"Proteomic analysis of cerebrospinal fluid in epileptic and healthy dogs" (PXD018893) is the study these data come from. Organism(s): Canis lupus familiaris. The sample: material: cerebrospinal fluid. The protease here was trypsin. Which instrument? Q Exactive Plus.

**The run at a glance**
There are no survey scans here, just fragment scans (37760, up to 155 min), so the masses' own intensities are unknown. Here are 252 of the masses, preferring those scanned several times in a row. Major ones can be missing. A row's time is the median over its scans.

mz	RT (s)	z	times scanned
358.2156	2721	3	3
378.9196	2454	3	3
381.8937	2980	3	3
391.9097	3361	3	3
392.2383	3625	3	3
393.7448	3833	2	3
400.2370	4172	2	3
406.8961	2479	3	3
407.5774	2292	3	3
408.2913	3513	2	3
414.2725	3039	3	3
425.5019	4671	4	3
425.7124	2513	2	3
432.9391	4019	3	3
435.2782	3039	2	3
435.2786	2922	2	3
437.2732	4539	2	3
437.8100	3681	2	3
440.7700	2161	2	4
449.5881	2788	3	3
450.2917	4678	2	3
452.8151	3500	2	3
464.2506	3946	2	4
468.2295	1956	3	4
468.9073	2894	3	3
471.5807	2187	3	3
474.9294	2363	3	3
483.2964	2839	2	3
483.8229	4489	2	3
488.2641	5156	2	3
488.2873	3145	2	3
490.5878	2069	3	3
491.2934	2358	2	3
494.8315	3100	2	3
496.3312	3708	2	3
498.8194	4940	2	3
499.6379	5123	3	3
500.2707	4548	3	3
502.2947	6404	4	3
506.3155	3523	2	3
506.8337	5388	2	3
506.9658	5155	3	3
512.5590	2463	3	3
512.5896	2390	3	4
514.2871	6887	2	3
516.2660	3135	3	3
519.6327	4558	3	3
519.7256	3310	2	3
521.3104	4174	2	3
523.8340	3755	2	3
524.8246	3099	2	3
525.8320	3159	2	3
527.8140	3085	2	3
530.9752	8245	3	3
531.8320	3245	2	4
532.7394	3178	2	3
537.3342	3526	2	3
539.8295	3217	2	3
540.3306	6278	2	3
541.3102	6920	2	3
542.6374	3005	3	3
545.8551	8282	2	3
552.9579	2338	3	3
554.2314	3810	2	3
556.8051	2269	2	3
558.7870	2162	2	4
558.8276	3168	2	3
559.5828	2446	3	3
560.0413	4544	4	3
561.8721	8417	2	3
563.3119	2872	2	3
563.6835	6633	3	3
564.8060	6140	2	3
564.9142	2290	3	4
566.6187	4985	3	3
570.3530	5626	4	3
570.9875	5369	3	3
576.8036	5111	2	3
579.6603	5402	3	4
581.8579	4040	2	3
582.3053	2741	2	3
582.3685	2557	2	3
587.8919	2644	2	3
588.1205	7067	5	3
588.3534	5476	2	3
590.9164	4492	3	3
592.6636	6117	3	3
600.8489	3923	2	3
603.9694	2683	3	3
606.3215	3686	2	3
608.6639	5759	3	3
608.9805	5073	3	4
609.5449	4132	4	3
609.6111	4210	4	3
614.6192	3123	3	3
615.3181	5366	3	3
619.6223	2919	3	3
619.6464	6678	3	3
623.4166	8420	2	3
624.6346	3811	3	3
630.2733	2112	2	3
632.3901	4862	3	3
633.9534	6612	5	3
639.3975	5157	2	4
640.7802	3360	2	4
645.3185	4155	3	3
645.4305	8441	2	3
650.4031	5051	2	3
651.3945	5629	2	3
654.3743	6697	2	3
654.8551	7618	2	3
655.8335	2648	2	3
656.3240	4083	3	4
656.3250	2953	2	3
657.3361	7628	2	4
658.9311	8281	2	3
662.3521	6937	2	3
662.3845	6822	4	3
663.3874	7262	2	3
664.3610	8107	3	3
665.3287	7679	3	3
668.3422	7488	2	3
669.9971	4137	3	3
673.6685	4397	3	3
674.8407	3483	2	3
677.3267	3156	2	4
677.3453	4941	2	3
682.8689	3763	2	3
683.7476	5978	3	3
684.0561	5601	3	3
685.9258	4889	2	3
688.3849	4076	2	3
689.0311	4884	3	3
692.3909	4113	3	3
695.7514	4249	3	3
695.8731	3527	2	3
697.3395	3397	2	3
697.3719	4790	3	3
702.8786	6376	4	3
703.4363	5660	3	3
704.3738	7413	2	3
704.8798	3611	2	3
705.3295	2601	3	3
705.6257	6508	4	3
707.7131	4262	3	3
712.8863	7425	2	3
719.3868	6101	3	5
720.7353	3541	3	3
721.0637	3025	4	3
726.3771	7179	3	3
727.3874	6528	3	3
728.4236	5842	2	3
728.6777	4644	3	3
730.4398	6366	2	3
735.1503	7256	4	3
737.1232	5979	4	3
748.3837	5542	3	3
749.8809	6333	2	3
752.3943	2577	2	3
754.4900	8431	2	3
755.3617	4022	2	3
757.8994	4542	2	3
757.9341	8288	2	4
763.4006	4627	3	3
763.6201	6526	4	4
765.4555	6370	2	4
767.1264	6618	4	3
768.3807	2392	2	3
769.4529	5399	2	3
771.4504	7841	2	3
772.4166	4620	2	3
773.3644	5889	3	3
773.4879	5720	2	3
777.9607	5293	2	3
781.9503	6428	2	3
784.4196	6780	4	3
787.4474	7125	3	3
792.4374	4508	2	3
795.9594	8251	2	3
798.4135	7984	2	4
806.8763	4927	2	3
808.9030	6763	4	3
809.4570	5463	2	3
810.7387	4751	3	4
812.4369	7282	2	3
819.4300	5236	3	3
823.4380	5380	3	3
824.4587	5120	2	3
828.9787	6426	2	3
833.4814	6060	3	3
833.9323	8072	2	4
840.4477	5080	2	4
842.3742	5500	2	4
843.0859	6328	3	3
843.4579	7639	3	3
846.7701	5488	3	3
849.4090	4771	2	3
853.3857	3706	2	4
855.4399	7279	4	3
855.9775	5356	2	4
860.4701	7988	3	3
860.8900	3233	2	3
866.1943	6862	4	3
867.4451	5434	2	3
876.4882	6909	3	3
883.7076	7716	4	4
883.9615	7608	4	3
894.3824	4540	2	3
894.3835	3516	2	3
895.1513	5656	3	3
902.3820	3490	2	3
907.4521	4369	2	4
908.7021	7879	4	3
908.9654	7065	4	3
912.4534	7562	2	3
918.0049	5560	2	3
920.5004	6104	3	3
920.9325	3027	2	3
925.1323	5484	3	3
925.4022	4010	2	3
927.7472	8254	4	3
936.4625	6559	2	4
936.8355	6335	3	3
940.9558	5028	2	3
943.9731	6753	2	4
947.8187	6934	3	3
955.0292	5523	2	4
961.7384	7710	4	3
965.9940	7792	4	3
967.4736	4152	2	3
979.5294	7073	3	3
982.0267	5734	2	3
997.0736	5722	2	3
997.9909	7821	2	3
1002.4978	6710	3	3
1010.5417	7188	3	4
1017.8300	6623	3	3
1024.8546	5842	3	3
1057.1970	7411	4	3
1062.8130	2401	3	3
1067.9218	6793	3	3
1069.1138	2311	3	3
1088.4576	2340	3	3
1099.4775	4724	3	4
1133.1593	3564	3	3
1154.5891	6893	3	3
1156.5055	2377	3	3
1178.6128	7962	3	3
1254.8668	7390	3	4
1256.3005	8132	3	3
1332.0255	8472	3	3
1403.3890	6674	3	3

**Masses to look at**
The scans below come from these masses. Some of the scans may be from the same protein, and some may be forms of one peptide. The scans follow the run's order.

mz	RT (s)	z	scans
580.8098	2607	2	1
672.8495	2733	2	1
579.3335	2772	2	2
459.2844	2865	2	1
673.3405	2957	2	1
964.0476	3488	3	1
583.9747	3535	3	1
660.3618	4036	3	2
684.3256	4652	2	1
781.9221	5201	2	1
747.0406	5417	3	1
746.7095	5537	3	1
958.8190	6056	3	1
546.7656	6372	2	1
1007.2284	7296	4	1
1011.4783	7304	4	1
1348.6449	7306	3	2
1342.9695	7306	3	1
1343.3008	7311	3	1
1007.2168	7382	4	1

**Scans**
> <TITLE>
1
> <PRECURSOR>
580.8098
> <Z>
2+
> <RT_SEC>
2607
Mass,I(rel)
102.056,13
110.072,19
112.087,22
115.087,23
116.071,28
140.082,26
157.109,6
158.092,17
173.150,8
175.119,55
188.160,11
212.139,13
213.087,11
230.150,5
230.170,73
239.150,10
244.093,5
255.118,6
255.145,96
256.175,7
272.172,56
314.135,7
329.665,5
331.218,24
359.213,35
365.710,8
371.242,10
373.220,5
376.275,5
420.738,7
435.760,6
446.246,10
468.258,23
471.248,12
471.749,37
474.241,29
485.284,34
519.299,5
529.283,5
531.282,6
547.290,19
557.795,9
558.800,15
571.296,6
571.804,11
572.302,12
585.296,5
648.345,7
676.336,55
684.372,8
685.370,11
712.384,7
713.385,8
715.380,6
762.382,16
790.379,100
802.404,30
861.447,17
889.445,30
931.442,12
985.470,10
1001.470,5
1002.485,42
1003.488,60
Top hit: (+229.16)-ESTENVPR
Probability: 99%
Protein: Neuropeptide Y (A0A8C0M705)
Matched peaks:
102.056: immonium E
112.087: immonium R-17
157.109: y1-18
158.092: y1-17
175.119: y1
230.170: tag ion
244.093: int(EN)
255.145: y2-17
272.172: y2
331.218: a1
359.213: b1
371.242: y3
446.246: b2
468.258: y4-17
485.284: y4
519.299: a3
529.283: b3-18
547.290: b3
571.804: parent-18^2
572.302: parent-18^2 isotope
648.345: a4
676.336: b4
715.380: y6
762.382: a5
790.379: b5
802.404: y7
861.447: a6
889.445: b6

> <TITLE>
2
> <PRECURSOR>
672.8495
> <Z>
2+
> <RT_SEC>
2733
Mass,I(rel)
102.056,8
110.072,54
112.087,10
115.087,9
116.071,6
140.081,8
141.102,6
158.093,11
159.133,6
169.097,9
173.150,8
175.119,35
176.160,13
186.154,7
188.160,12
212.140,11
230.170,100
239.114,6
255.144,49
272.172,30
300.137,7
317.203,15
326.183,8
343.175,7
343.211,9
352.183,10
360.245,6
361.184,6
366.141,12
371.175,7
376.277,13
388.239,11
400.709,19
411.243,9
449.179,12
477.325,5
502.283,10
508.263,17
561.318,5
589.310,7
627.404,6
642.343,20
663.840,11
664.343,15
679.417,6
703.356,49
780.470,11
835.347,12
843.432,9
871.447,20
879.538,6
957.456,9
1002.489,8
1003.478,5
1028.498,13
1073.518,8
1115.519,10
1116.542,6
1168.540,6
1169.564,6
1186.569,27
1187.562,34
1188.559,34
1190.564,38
Top hit: (+229.16)-SANSNPAMAPR
Probability: 99%
Protein: Somatostatin (SST, P49670)
Matched peaks:
112.087: immonium R-17
158.093: y1-17
175.119: y1
230.170: tag ion
255.144: y2-17
272.172: y2
300.137: int(PAM)
317.203: b1
326.183: y3-17
343.211: y3
360.245: a2
371.175: int(PAMA)
388.239: b2
502.283: b3
561.318: a4
589.310: b4
642.343: y6
663.840: parent-18^2
664.343: parent-17^2
703.356: b5
871.447: b7
957.456: y9
1002.489: b8
1028.498: y10
1073.518: b9

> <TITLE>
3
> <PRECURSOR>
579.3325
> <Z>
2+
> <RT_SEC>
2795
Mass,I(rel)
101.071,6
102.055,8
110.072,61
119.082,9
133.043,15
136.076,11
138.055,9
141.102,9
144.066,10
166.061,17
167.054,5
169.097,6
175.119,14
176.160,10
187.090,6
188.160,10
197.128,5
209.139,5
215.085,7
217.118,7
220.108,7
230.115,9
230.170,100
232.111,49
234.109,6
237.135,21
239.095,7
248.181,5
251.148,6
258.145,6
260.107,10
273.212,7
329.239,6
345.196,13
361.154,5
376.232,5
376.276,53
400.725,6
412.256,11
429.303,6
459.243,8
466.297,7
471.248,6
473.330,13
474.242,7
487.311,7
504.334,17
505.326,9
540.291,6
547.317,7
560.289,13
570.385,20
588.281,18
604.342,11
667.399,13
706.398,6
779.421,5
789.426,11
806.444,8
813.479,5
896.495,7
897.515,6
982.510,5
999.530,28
Top hit: LC(+57.02)SAVGPPK(+229.16)
Probability: 40%
Protein: Ig-like domain-containing protein (A0A8C0P2F2), if the peptide is right
Matched peaks:
133.043: immonium C(cam)
230.170: tag ion
361.154: b3
376.276: y1
473.330: y2
560.289: a6
570.385: y3
588.281: b6

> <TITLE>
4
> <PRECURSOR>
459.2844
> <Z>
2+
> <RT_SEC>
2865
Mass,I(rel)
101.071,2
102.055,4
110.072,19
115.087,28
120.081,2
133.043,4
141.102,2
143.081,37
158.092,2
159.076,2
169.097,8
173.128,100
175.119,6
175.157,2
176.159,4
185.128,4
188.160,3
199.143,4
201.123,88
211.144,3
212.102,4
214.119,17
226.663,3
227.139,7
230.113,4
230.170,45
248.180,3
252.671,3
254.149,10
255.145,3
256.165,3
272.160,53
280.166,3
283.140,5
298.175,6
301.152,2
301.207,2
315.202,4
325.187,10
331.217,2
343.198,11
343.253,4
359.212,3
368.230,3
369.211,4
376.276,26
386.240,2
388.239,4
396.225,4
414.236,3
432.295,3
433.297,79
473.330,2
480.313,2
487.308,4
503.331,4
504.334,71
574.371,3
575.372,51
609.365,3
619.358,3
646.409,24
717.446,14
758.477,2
Top hit: SLAAAAGK(+229.16)
Probability: 99%
Protein: Somatostatin (SST, P49670)
Matched peaks:
115.087: int(AA-28)
143.081: int(AA)
173.128: a2
185.128: int(LA)
201.123: b2
214.119: int(AAA)
230.170: tag ion
254.149: b3-18
256.165: int(LAA)
272.160: b3
315.202: a4
325.187: b4-18
343.198: b4
376.276: y1
386.240: a5
396.225: b5-18
414.236: b5
433.297: y2
487.308: y3-17
504.334: y3
575.372: y4
646.409: y5
717.446: y6

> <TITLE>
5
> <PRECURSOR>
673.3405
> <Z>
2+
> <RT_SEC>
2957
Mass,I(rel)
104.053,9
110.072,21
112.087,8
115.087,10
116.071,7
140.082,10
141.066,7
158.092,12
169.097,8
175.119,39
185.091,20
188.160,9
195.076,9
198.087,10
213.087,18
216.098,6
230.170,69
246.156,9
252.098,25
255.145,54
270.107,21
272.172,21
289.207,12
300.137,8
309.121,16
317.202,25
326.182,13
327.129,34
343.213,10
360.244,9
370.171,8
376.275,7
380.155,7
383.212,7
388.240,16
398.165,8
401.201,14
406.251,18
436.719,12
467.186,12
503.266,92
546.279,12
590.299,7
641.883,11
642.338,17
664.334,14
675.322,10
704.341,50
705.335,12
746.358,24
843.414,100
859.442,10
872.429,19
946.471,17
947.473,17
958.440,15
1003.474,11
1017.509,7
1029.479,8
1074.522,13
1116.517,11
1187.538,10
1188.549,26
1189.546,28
Compared with scan 2, this peptide measures about 0.98 Da heavier. Shared peaks include scan 2's b1, b2, y1, y2, y3 and y6. Moved by the same mass: scan 2's b3 to 503.266, b4 to 590.299, b5 to 704.341, b7 to 872.429, b8 to 1003.474.
Top hit: (+229.16)-SAN(+0.98)SNPAMAPR
Probability: 99%
Protein: Somatostatin (SST, P49670)
Matched peaks:
104.053: immonium M
112.087: immonium R-17
158.092: y1-17
169.097: int(PA)
175.119: y1
230.170: tag ion
255.145: y2-17
272.172: y2
289.207: a1
300.137: int(PAM)
317.202: b1
326.182: y3-17
343.213: y3
360.244: a2
370.171: int(SNPA)
388.240: b2
503.266: b3
590.299: b4
642.338: y6
664.334: parent-18^2
704.341: b5
843.414: y8
872.429: b7
958.440: y9
1003.474: b8
1029.479: y10

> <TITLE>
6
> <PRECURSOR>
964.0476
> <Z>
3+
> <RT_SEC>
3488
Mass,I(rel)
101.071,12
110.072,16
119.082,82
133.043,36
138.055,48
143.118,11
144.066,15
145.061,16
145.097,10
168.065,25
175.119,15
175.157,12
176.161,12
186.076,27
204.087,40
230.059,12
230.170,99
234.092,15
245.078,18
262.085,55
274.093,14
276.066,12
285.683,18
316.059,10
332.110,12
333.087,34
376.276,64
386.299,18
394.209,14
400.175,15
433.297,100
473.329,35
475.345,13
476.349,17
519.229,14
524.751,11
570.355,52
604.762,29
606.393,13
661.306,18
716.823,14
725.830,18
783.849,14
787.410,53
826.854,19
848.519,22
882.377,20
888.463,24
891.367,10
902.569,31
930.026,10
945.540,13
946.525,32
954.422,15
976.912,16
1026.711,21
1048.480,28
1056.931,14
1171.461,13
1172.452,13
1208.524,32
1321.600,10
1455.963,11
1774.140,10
Top hit: none found

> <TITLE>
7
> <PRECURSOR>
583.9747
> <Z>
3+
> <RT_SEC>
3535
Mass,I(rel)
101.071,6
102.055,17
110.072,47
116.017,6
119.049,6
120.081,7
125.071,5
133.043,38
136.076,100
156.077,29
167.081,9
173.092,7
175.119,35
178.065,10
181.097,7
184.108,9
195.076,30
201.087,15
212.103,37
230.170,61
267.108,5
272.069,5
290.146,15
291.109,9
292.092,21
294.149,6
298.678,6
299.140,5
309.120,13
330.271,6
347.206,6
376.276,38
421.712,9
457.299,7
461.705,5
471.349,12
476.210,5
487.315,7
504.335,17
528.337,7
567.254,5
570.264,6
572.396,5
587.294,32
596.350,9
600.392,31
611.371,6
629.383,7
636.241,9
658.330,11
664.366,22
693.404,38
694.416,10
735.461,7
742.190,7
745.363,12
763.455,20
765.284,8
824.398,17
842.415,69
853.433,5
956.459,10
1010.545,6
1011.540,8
Top hit: K(+229.16)LEYYC(+57.02)C(+57.02)QK(+229.16)
Probability: 95%
Protein: MAC-inhibitory protein (A0A8C0P373)
Matched peaks:
101.071: immonium Q
102.055: immonium E
133.043: immonium C(cam)
136.076: immonium Y
230.170: tag ion
330.271: a1
376.276: y1
471.349: b2
504.335: y2
567.254: y6-17^2
572.396: a3
600.392: b3
664.366: y3
735.461: a4
763.455: b4
824.398: y4

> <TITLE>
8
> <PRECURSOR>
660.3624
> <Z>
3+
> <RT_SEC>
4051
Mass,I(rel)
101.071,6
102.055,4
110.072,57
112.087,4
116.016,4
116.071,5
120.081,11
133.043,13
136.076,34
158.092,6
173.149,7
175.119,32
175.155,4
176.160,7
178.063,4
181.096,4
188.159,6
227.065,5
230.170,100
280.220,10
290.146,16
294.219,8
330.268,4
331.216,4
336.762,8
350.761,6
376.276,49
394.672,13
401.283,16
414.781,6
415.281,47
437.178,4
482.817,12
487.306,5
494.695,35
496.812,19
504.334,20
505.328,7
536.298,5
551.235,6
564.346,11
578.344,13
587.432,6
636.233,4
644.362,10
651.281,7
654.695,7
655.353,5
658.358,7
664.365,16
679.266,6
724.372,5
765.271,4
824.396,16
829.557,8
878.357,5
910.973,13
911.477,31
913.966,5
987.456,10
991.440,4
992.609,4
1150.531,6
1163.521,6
Against scan 7, this peptide measures about 229.16 Da heavier. Recurring here: scan 7's y1, y2, y3 and y4. Moved by the same mass: that scan's b3 to 829.557, b4 to 992.609.
Top hit: (+229.16)-K(+229.16)LEYYC(+57.02)C(+57.02)QK(+229.16)
Probability: 99%
Protein: MAC-inhibitory protein (A0A8C0P373)
Matched peaks:
101.071: immonium Q
102.055: immonium E
133.043: immonium C(cam)
136.076: immonium Y
230.170: tag ion
294.219: b1^2
350.761: b2^2
376.276: y1
415.281: b3^2
487.306: y2-17
496.812: b4^2
504.334: y2
578.344: b5^2
587.432: b1
654.695: parent-17^3
658.358: b6^2
664.365: y3
824.396: y4
829.557: b3
987.456: y5
992.609: b4
1150.531: y6

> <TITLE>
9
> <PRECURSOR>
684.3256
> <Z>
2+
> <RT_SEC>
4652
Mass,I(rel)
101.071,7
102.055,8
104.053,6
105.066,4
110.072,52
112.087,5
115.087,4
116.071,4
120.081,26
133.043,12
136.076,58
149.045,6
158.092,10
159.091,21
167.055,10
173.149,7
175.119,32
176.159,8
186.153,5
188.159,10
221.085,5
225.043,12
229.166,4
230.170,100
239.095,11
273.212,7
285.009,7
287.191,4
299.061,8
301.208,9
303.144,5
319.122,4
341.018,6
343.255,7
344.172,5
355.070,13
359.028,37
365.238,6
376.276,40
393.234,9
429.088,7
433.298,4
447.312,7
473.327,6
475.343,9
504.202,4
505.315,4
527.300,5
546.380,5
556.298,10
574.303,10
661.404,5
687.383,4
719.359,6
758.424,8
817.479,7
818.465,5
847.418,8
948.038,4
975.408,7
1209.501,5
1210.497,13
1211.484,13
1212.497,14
Top hit: (+229.16)-YYYQC(+57.02)WR
Probability: 98%
Protein: MAC-inhibitory protein (A0A8C0P373)
Matched peaks:
101.071: immonium Q
112.087: immonium R-17
133.043: immonium C(cam)
136.076: immonium Y
158.092: y1-17
159.091: immonium W
175.119: y1
230.170: tag ion
344.172: y2-17
365.238: a1
393.234: b1
504.202: y3-17
556.298: b2
719.359: b3
847.418: b4
975.408: y6

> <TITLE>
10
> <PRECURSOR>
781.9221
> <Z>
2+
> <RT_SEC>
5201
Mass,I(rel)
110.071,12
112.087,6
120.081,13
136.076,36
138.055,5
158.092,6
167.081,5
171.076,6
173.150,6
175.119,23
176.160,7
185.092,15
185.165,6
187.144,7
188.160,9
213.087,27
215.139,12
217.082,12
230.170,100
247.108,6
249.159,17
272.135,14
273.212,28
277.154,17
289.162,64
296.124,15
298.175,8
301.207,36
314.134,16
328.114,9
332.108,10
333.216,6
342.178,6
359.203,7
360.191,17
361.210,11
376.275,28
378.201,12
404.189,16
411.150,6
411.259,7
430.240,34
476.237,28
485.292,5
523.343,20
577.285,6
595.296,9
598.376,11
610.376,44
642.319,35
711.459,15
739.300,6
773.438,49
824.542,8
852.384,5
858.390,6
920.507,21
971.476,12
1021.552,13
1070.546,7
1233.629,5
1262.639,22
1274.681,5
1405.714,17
Top hit: (+229.16)-APSLLIYGDDNR
Probability: 99%
Protein: Ig-like domain-containing protein (A0A8C0P2F2)
Matched peaks:
112.087: immonium R-17
136.076: immonium Y
158.092: y1-17
175.119: y1
230.170: tag ion
272.135: y2-17
273.212: a1
289.162: y2
298.175: int(PSL)
301.207: b1
404.189: y3
411.259: int(PSLL)
485.292: b3
598.376: b4
711.459: b5
739.300: y6
824.542: b6
852.384: y7
1262.639: y11
1274.681: b10

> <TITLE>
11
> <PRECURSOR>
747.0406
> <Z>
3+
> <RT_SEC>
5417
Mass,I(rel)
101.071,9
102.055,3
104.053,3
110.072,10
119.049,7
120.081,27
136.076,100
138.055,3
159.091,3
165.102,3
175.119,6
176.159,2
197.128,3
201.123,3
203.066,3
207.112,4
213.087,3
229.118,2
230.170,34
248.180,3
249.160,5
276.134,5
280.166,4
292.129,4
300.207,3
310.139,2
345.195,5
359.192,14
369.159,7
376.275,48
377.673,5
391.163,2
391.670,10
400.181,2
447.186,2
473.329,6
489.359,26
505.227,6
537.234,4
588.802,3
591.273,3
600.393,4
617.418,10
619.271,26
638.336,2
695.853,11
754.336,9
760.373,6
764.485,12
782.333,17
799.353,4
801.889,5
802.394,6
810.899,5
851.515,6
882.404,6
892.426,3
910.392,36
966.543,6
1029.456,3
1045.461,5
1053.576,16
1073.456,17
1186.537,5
Top hit: (+229.16)-DC(+57.02)NYQYISN(+0.98)SFQIK(+229.16)
Probability: 99%
Protein: MAC-inhibitory protein (A0A8C0P373)
Matched peaks:
101.071: immonium Q
120.081: immonium F
136.076: immonium Y
201.123: int(IS)
203.066: int(SN(+0.98))
230.170: tag ion
276.134: int(FQ)
292.129: int(YQ)
345.195: b1
376.275: y1
489.359: y2
505.227: b2
591.273: a3
600.393: y3-17
617.418: y3
619.271: b3
754.336: a4
764.485: y4
782.333: b4
851.515: y5
910.392: b5
966.543: y6
1045.461: a6
1053.576: y7
1073.456: b6
1186.537: b7

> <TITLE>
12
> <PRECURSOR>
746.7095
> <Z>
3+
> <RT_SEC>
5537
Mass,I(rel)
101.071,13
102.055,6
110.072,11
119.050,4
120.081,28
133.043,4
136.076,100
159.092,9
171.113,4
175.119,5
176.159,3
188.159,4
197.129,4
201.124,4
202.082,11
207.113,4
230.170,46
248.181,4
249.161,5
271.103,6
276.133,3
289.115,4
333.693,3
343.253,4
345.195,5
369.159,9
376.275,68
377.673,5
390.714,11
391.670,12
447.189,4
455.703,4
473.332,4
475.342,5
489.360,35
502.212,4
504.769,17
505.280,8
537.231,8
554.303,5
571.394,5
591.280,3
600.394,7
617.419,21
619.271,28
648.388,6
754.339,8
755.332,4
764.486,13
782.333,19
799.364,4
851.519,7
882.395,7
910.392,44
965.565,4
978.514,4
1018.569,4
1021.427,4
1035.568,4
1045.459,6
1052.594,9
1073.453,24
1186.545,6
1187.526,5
Against scan 11, the neutral mass is about 0.99 Da lighter. The peaks in common include that scan's b5, b6, b7, y1, y2, y3, y4 and y5. Moved by the same mass: that scan's y6 to 965.565, y7 to 1052.594.
Top hit: (+229.16)-DC(+57.02)NYQYISNSFQIK(+229.16)
Probability: 90%
Protein: MAC-inhibitory protein (A0A8C0P373)
Matched peaks:
101.071: immonium Q
120.081: immonium F
133.043: immonium C(cam)
136.076: immonium Y
201.124: int(IS)
202.082: int(SN)
230.170: tag ion
271.103: int(SNS-18)
276.133: int(FQ)
289.115: int(SNS)
345.195: b1
376.275: y1
489.360: y2
591.280: a3
600.394: y3-17
617.419: y3
619.271: b3
754.339: a4
764.486: y4
782.333: b4
851.519: y5
882.395: a5
910.392: b5
965.565: y6
1035.568: y7-17
1045.459: a6
1052.594: y7
1073.453: b6
1186.545: b7

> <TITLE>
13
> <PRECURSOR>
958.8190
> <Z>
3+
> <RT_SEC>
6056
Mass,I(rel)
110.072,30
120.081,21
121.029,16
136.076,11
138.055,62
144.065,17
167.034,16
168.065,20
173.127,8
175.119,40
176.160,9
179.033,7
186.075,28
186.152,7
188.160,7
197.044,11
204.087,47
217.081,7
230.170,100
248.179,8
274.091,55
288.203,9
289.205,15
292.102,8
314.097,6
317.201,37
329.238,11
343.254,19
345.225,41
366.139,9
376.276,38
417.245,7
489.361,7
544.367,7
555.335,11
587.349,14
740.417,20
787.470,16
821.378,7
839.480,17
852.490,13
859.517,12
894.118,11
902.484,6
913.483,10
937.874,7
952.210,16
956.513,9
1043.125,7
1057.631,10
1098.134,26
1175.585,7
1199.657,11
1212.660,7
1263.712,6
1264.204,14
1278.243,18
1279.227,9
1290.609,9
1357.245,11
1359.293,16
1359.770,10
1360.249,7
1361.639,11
Top hit: (+229.16)-LPDGQVTDESLQADSDADSIGLELR via the M+1 peak
Probability: 90%
Protein: Out at first protein homolog (OAF, A0A8C0M6K0)
Matched peaks:
175.119: y1
230.170: tag ion
288.203: y2
343.254: b1
417.245: y3
555.335: b3
587.349: y5
740.417: b5
787.470: y7
839.480: b6
902.484: y8
956.513: y9-17
1175.585: y11
1290.609: y12
1361.639: y13

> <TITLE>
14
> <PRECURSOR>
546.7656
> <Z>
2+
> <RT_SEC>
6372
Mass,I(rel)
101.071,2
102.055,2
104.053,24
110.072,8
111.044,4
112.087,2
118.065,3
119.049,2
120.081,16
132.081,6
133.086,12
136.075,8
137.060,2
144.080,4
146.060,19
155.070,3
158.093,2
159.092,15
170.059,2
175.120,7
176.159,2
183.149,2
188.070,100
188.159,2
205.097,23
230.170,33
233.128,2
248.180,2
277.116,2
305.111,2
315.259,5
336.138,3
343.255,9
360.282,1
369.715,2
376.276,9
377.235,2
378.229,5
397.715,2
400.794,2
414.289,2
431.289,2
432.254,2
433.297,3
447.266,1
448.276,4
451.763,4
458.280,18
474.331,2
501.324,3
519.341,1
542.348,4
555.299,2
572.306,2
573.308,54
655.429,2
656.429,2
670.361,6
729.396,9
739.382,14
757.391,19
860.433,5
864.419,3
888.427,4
Top hit: (+229.16)-LDDPSMW
Probability: 99%
Protein: Neuropeptide Y (A0A8C0M705)
Matched peaks:
104.053: immonium M
159.092: immonium W
205.097: y1
230.170: tag ion
315.259: a1
336.138: y2
343.255: b1
458.280: b2
555.299: b3-18
573.308: b3
670.361: b4
729.396: a5
739.382: b5-18
757.391: b5
860.433: a6
888.427: b6

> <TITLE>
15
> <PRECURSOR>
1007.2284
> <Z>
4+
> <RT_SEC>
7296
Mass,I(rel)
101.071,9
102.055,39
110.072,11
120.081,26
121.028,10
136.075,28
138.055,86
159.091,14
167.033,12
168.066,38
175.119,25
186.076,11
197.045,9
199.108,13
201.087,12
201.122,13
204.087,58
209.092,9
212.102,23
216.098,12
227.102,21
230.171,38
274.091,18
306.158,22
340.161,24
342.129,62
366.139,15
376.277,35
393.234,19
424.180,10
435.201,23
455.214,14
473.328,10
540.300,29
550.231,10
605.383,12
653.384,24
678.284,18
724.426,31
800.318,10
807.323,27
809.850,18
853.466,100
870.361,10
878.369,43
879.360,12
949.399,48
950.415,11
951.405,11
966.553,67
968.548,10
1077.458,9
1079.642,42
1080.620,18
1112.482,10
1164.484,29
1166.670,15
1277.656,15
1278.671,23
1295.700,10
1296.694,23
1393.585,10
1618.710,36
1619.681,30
Top hit: (+229.16)-YFLAELLSEPNQTENDALEPEDLSQAAEQDEMR via the M+1 peak
Probability: 95%
Protein: Somatostatin (SST, P49670)
Matched peaks:
101.071: immonium Q
102.055: immonium E
120.081: immonium F
136.075: immonium Y
175.119: y1
199.108: int(EP-28)
201.087: int(AE)
201.122: int(LS)
209.092: int(EP-18)
212.102: int(PN)
216.098: int(SQ)
227.102: int(EP)
230.171: tag ion
306.158: y2
340.161: int(PNQ)
342.129: int(PED)
393.234: b1
435.201: y3
455.214: int(PEDL)
540.300: b2
550.231: y4
653.384: b3
678.284: y5
724.426: b4
807.323: y6
809.850: y14^2
853.466: b5
878.369: y7
949.399: y8
966.553: b6
1077.458: y9
1079.642: b7
1164.484: y10
1166.670: b8
1295.700: b9
1296.694: b9 isotope
1618.710: y14

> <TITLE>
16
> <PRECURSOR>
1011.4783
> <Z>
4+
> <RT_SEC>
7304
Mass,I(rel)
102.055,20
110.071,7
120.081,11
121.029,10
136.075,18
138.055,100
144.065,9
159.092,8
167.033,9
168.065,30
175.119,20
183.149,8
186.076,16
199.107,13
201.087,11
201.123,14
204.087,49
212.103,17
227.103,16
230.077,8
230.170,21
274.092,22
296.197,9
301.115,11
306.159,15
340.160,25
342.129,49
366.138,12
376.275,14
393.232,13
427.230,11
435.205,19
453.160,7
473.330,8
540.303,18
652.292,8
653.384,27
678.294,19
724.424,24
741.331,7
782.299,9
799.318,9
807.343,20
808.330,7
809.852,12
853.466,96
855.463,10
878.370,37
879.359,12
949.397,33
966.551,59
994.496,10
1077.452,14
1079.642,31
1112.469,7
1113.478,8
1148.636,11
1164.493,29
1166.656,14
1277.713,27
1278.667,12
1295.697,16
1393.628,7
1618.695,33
Top hit: (+229.16)-YFLAELLSEP(+15.99)NQTENDALEPEDLSQAAEQDEMR via the M+2 peak
Probability: 98%
Protein: Somatostatin (SST, P49670)
Matched peaks:
102.055: immonium E
120.081: immonium F
136.075: immonium Y
175.119: y1
199.107: int(EP-28)
201.087: int(AE)
201.123: int(LS)
227.103: int(EP)
230.077: int(ND)
230.170: tag ion
301.115: int(NDA)
306.159: y2
342.129: int(PED)
393.232: b1
435.205: y3
540.303: b2
653.384: b3
678.294: y5
724.424: b4
807.343: y6
809.852: y14^2
853.466: b5
878.370: y7
949.397: y8
966.551: b6
1077.452: y9
1079.642: b7
1148.636: b8-18
1164.493: y10
1166.656: b8
1277.713: b9-18
1295.697: b9
1618.695: y14

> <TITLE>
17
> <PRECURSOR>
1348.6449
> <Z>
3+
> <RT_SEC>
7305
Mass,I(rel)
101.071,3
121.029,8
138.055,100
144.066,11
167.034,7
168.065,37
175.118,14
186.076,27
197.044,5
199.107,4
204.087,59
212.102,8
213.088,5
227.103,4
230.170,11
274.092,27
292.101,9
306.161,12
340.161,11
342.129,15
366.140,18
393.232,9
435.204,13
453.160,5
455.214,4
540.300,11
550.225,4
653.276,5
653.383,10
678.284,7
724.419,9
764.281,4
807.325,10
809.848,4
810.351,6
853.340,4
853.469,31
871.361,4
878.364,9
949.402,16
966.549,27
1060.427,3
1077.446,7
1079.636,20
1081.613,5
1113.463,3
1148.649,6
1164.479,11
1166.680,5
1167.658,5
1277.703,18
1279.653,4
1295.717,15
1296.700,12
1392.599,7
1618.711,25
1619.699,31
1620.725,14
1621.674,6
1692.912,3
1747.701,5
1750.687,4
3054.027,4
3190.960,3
Top hit: (+229.16)-YFLAELLSEP(+15.99)NQTENDALEPEDLSQAAEQDEMR via the M+3 peak
Probability: 90%
Protein: Somatostatin (SST, P49670)
Matched peaks:
101.071: immonium Q
175.118: y1
230.170: tag ion
306.161: y2
342.129: int(PED)
393.232: b1
435.204: y3
455.214: int(PEDL)
540.300: b2
550.225: y4
653.383: b3
678.284: y5
724.419: b4
807.325: y6
809.848: y14^2
810.351: y14^2 isotope
853.469: b5
878.364: y7
949.402: y8
966.549: b6
1060.427: y9-17
1077.446: y9
1079.636: b7
1148.649: b8-18
1164.479: y10
1166.680: b8
1277.703: b9-18
1295.717: b9
1392.599: y12
1618.711: y14

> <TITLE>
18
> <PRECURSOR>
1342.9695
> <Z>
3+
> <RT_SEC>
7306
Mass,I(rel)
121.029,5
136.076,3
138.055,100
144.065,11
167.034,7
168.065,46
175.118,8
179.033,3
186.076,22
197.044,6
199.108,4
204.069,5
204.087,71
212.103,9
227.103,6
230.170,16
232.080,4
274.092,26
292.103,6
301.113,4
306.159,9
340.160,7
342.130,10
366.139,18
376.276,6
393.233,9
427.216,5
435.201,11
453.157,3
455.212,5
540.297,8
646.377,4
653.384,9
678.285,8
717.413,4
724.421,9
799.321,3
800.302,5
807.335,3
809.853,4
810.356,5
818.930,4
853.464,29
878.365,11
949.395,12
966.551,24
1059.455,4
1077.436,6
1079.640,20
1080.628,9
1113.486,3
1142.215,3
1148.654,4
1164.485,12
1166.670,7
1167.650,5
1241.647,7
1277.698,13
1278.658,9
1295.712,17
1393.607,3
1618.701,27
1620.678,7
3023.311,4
Top hit: (+229.16)-YFLAELLSEPNQTENDALEPEDLSQAAEQDEMR via the M+2 peak
Probability: 95%
Protein: Somatostatin (SST, P49670)
Matched peaks:
136.076: immonium Y
175.118: y1
230.170: tag ion
301.113: int(NDA)
306.159: y2
340.160: int(PNQ)
342.130: int(PED)
393.233: b1
427.216: int(LSEP)
435.201: y3
455.212: int(PEDL)
540.297: b2
653.384: b3
678.285: y5
724.421: b4
807.335: y6
809.853: y14^2
810.356: y14^2 isotope
853.464: b5
878.365: y7
949.395: y8
966.551: b6
1059.455: y9-18
1079.640: b7
1148.654: b8-18
1164.485: y10
1166.670: b8
1277.698: b9-18
1295.712: b9
1618.701: y14

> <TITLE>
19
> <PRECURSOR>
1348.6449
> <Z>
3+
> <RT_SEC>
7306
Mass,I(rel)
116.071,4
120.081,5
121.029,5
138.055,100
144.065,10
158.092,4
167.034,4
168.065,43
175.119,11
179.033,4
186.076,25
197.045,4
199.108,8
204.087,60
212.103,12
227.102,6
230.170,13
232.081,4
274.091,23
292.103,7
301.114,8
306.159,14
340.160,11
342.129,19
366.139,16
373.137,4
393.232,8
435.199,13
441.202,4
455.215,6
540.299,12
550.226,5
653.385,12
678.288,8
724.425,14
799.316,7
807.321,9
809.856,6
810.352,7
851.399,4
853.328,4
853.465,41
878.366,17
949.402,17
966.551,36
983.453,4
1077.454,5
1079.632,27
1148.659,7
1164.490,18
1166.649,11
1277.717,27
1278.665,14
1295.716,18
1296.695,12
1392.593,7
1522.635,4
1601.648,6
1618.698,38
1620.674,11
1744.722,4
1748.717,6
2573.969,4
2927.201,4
Top hit: (+229.16)-YFLAELLSEP(+15.99)NQTENDALEPEDLSQAAEQDEMR via the M+3 peak
Probability: 90%
Protein: Somatostatin (SST, P49670)
Matched peaks:
120.081: immonium F
158.092: y1-17
175.119: y1
199.108: int(EP-28)
227.102: int(EP)
230.170: tag ion
301.114: int(NDA)
306.159: y2
342.129: int(PED)
373.137: int(EQD)
393.232: b1
435.199: y3
455.215: int(PEDL)
540.299: b2
550.226: y4
653.385: b3
678.288: y5
724.425: b4
807.321: y6
809.856: y14^2
810.352: y14^2 isotope
853.465: b5
878.366: y7
949.402: y8
966.551: b6
1077.454: y9
1079.632: b7
1148.659: b8-18
1164.490: y10
1166.649: b8
1277.717: b9-18
1295.716: b9
1392.593: y12
1601.648: y14-17
1618.698: y14

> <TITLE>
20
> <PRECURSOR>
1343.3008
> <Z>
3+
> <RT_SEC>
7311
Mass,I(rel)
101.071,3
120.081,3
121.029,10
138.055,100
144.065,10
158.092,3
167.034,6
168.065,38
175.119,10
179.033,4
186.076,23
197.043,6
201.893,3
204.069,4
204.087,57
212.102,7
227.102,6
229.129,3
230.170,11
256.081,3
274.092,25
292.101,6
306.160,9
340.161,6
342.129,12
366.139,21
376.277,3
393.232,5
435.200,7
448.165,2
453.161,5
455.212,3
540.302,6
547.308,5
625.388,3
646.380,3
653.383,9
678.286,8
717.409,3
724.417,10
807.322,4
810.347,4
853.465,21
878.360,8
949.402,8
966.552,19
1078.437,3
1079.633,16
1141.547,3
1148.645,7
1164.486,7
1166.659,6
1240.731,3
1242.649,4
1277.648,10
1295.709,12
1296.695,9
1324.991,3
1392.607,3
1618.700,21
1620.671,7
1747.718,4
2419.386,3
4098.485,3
Top hit: (+229.16)-YFLAELLSEPNQTENDALEPEDLSQAAEQDEMR via the M+3 peak
Probability: 90%
Protein: Somatostatin (SST, P49670)
Matched peaks:
101.071: immonium Q
120.081: immonium F
158.092: y1-17
175.119: y1
230.170: tag ion
306.160: y2
340.161: int(PNQ)
342.129: int(PED)
393.232: b1
435.200: y3
455.212: int(PEDL)
540.302: b2
625.388: a3
653.383: b3
678.286: y5
724.417: b4
807.322: y6
853.465: b5
878.360: y7
949.402: y8
966.552: b6
1079.633: b7
1148.645: b8-18
1164.486: y10
1166.659: b8
1295.709: b9
1392.607: y12
1618.700: y14
1747.718: y15

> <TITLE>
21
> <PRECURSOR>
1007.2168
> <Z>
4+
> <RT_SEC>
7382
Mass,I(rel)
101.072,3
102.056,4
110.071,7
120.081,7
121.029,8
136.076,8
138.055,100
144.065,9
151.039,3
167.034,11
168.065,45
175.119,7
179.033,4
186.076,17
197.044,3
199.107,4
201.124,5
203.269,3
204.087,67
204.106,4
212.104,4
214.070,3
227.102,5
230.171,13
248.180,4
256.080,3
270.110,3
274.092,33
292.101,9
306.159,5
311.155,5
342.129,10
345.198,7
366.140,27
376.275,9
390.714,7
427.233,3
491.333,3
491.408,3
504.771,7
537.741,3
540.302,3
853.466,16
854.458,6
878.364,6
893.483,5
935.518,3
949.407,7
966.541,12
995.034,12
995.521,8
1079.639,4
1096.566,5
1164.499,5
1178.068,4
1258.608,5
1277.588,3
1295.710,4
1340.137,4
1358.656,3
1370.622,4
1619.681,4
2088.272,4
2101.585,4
Top hit: (+229.16)-YFLAELLSEPNQTEN(+0.98)DALEPEDLSQAAEQDEMR
Probability: 35%
Competing matches: (+229.16)-YFLAELLSEPN(+0.98)QTENDALEPEDLSQAAEQDEMR (35%); (+229.16)-YFLAELLSEPNQ(+0.98)TENDALEPEDLSQAAEQDEMR (10%); (+229.16)-YFLAELLSEPNQTENDALEPEDLSQAAEQDEMR via the M+1 peak (10%)
Protein: Somatostatin (SST, P49670)
Matched peaks for the leading candidate:
101.072: immonium Q
102.056: immonium E
120.081: immonium F
136.076: immonium Y
175.119: y1
230.171: tag ion
306.159: y2
540.302: b2
853.466: b5
878.364: y7
949.407: y8
966.541: b6
1079.639: b7
1164.499: y10
1277.588: y11
1295.710: b9

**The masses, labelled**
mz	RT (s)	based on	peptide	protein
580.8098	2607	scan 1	(+229.16)-ESTENVPR	Neuropeptide Y (A0A8C0M705)
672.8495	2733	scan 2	(+229.16)-SANSNPAMAPR	SST
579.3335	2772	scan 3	LC(+57.02)SAVGPPK(+229.16) (only a guess)	Ig-like domain-containing protein (A0A8C0P2F2), if the peptide is right
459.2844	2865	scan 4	SLAAAAGK(+229.16)	SST
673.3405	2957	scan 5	(+229.16)-SAN(+0.98)SNPAMAPR	SST
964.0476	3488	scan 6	unknown	-
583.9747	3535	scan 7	K(+229.16)LEYYC(+57.02)C(+57.02)QK(+229.16)	MAC-inhibitory protein (A0A8C0P373)
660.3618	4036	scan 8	(+229.16)-K(+229.16)LEYYC(+57.02)C(+57.02)QK(+229.16)	MAC-inhibitory protein (A0A8C0P373)
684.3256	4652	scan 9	(+229.16)-YYYQC(+57.02)WR	MAC-inhibitory protein (A0A8C0P373)
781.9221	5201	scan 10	(+229.16)-APSLLIYGDDNR	Ig-like domain-containing protein (A0A8C0P2F2)
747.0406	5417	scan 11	(+229.16)-DC(+57.02)NYQYISN(+0.98)SFQIK(+229.16)	MAC-inhibitory protein (A0A8C0P373)
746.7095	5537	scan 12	(+229.16)-DC(+57.02)NYQYISNSFQIK(+229.16)	MAC-inhibitory protein (A0A8C0P373)
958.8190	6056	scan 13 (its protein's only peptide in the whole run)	(+229.16)-LPDGQVTDESLQADSDADSIGLELR via the M+1 peak	OAF (rests on one peptide)
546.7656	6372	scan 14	(+229.16)-LDDPSMW	Neuropeptide Y (A0A8C0M705)
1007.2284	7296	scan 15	(+229.16)-YFLAELLSEPNQTENDALEPEDLSQAAEQDEMR via the M+1 peak	SST
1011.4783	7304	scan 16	(+229.16)-YFLAELLSEP(+15.99)NQTENDALEPEDLSQAAEQDEMR via the M+2 peak	SST
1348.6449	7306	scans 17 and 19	(+229.16)-YFLAELLSEP(+15.99)NQTENDALEPEDLSQAAEQDEMR via the M+3 peak	SST
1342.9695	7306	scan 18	(+229.16)-YFLAELLSEPNQTENDALEPEDLSQAAEQDEMR via the M+2 peak	SST
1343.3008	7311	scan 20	(+229.16)-YFLAELLSEPNQTENDALEPEDLSQAAEQDEMR via the M+3 peak	SST
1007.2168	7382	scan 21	(+229.16)-YFLAELLSEPNQTEN(+0.98)DALEPEDLSQAAEQDEMR (uncertain)	SST

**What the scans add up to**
- Scans 1 and 14: 2 peptides of Neuropeptide Y (A0A8C0M705). These scans cover residues 494-501 and 504-510 of its 510 residues.
- Scans 2, 4, 5, 15, 16, 17, 18, 19, 20 and 21: 3 peptides of Somatostatin (SST, P49670). These scans cover residues 38-45, 51-83 and 89-99 of its 116 residues.
- Scans 7, 8, 9, 11 and 12: 3 peptides of MAC-inhibitory protein (A0A8C0P373). These scans cover residues 77-83 and 86-108 of its 139 residues.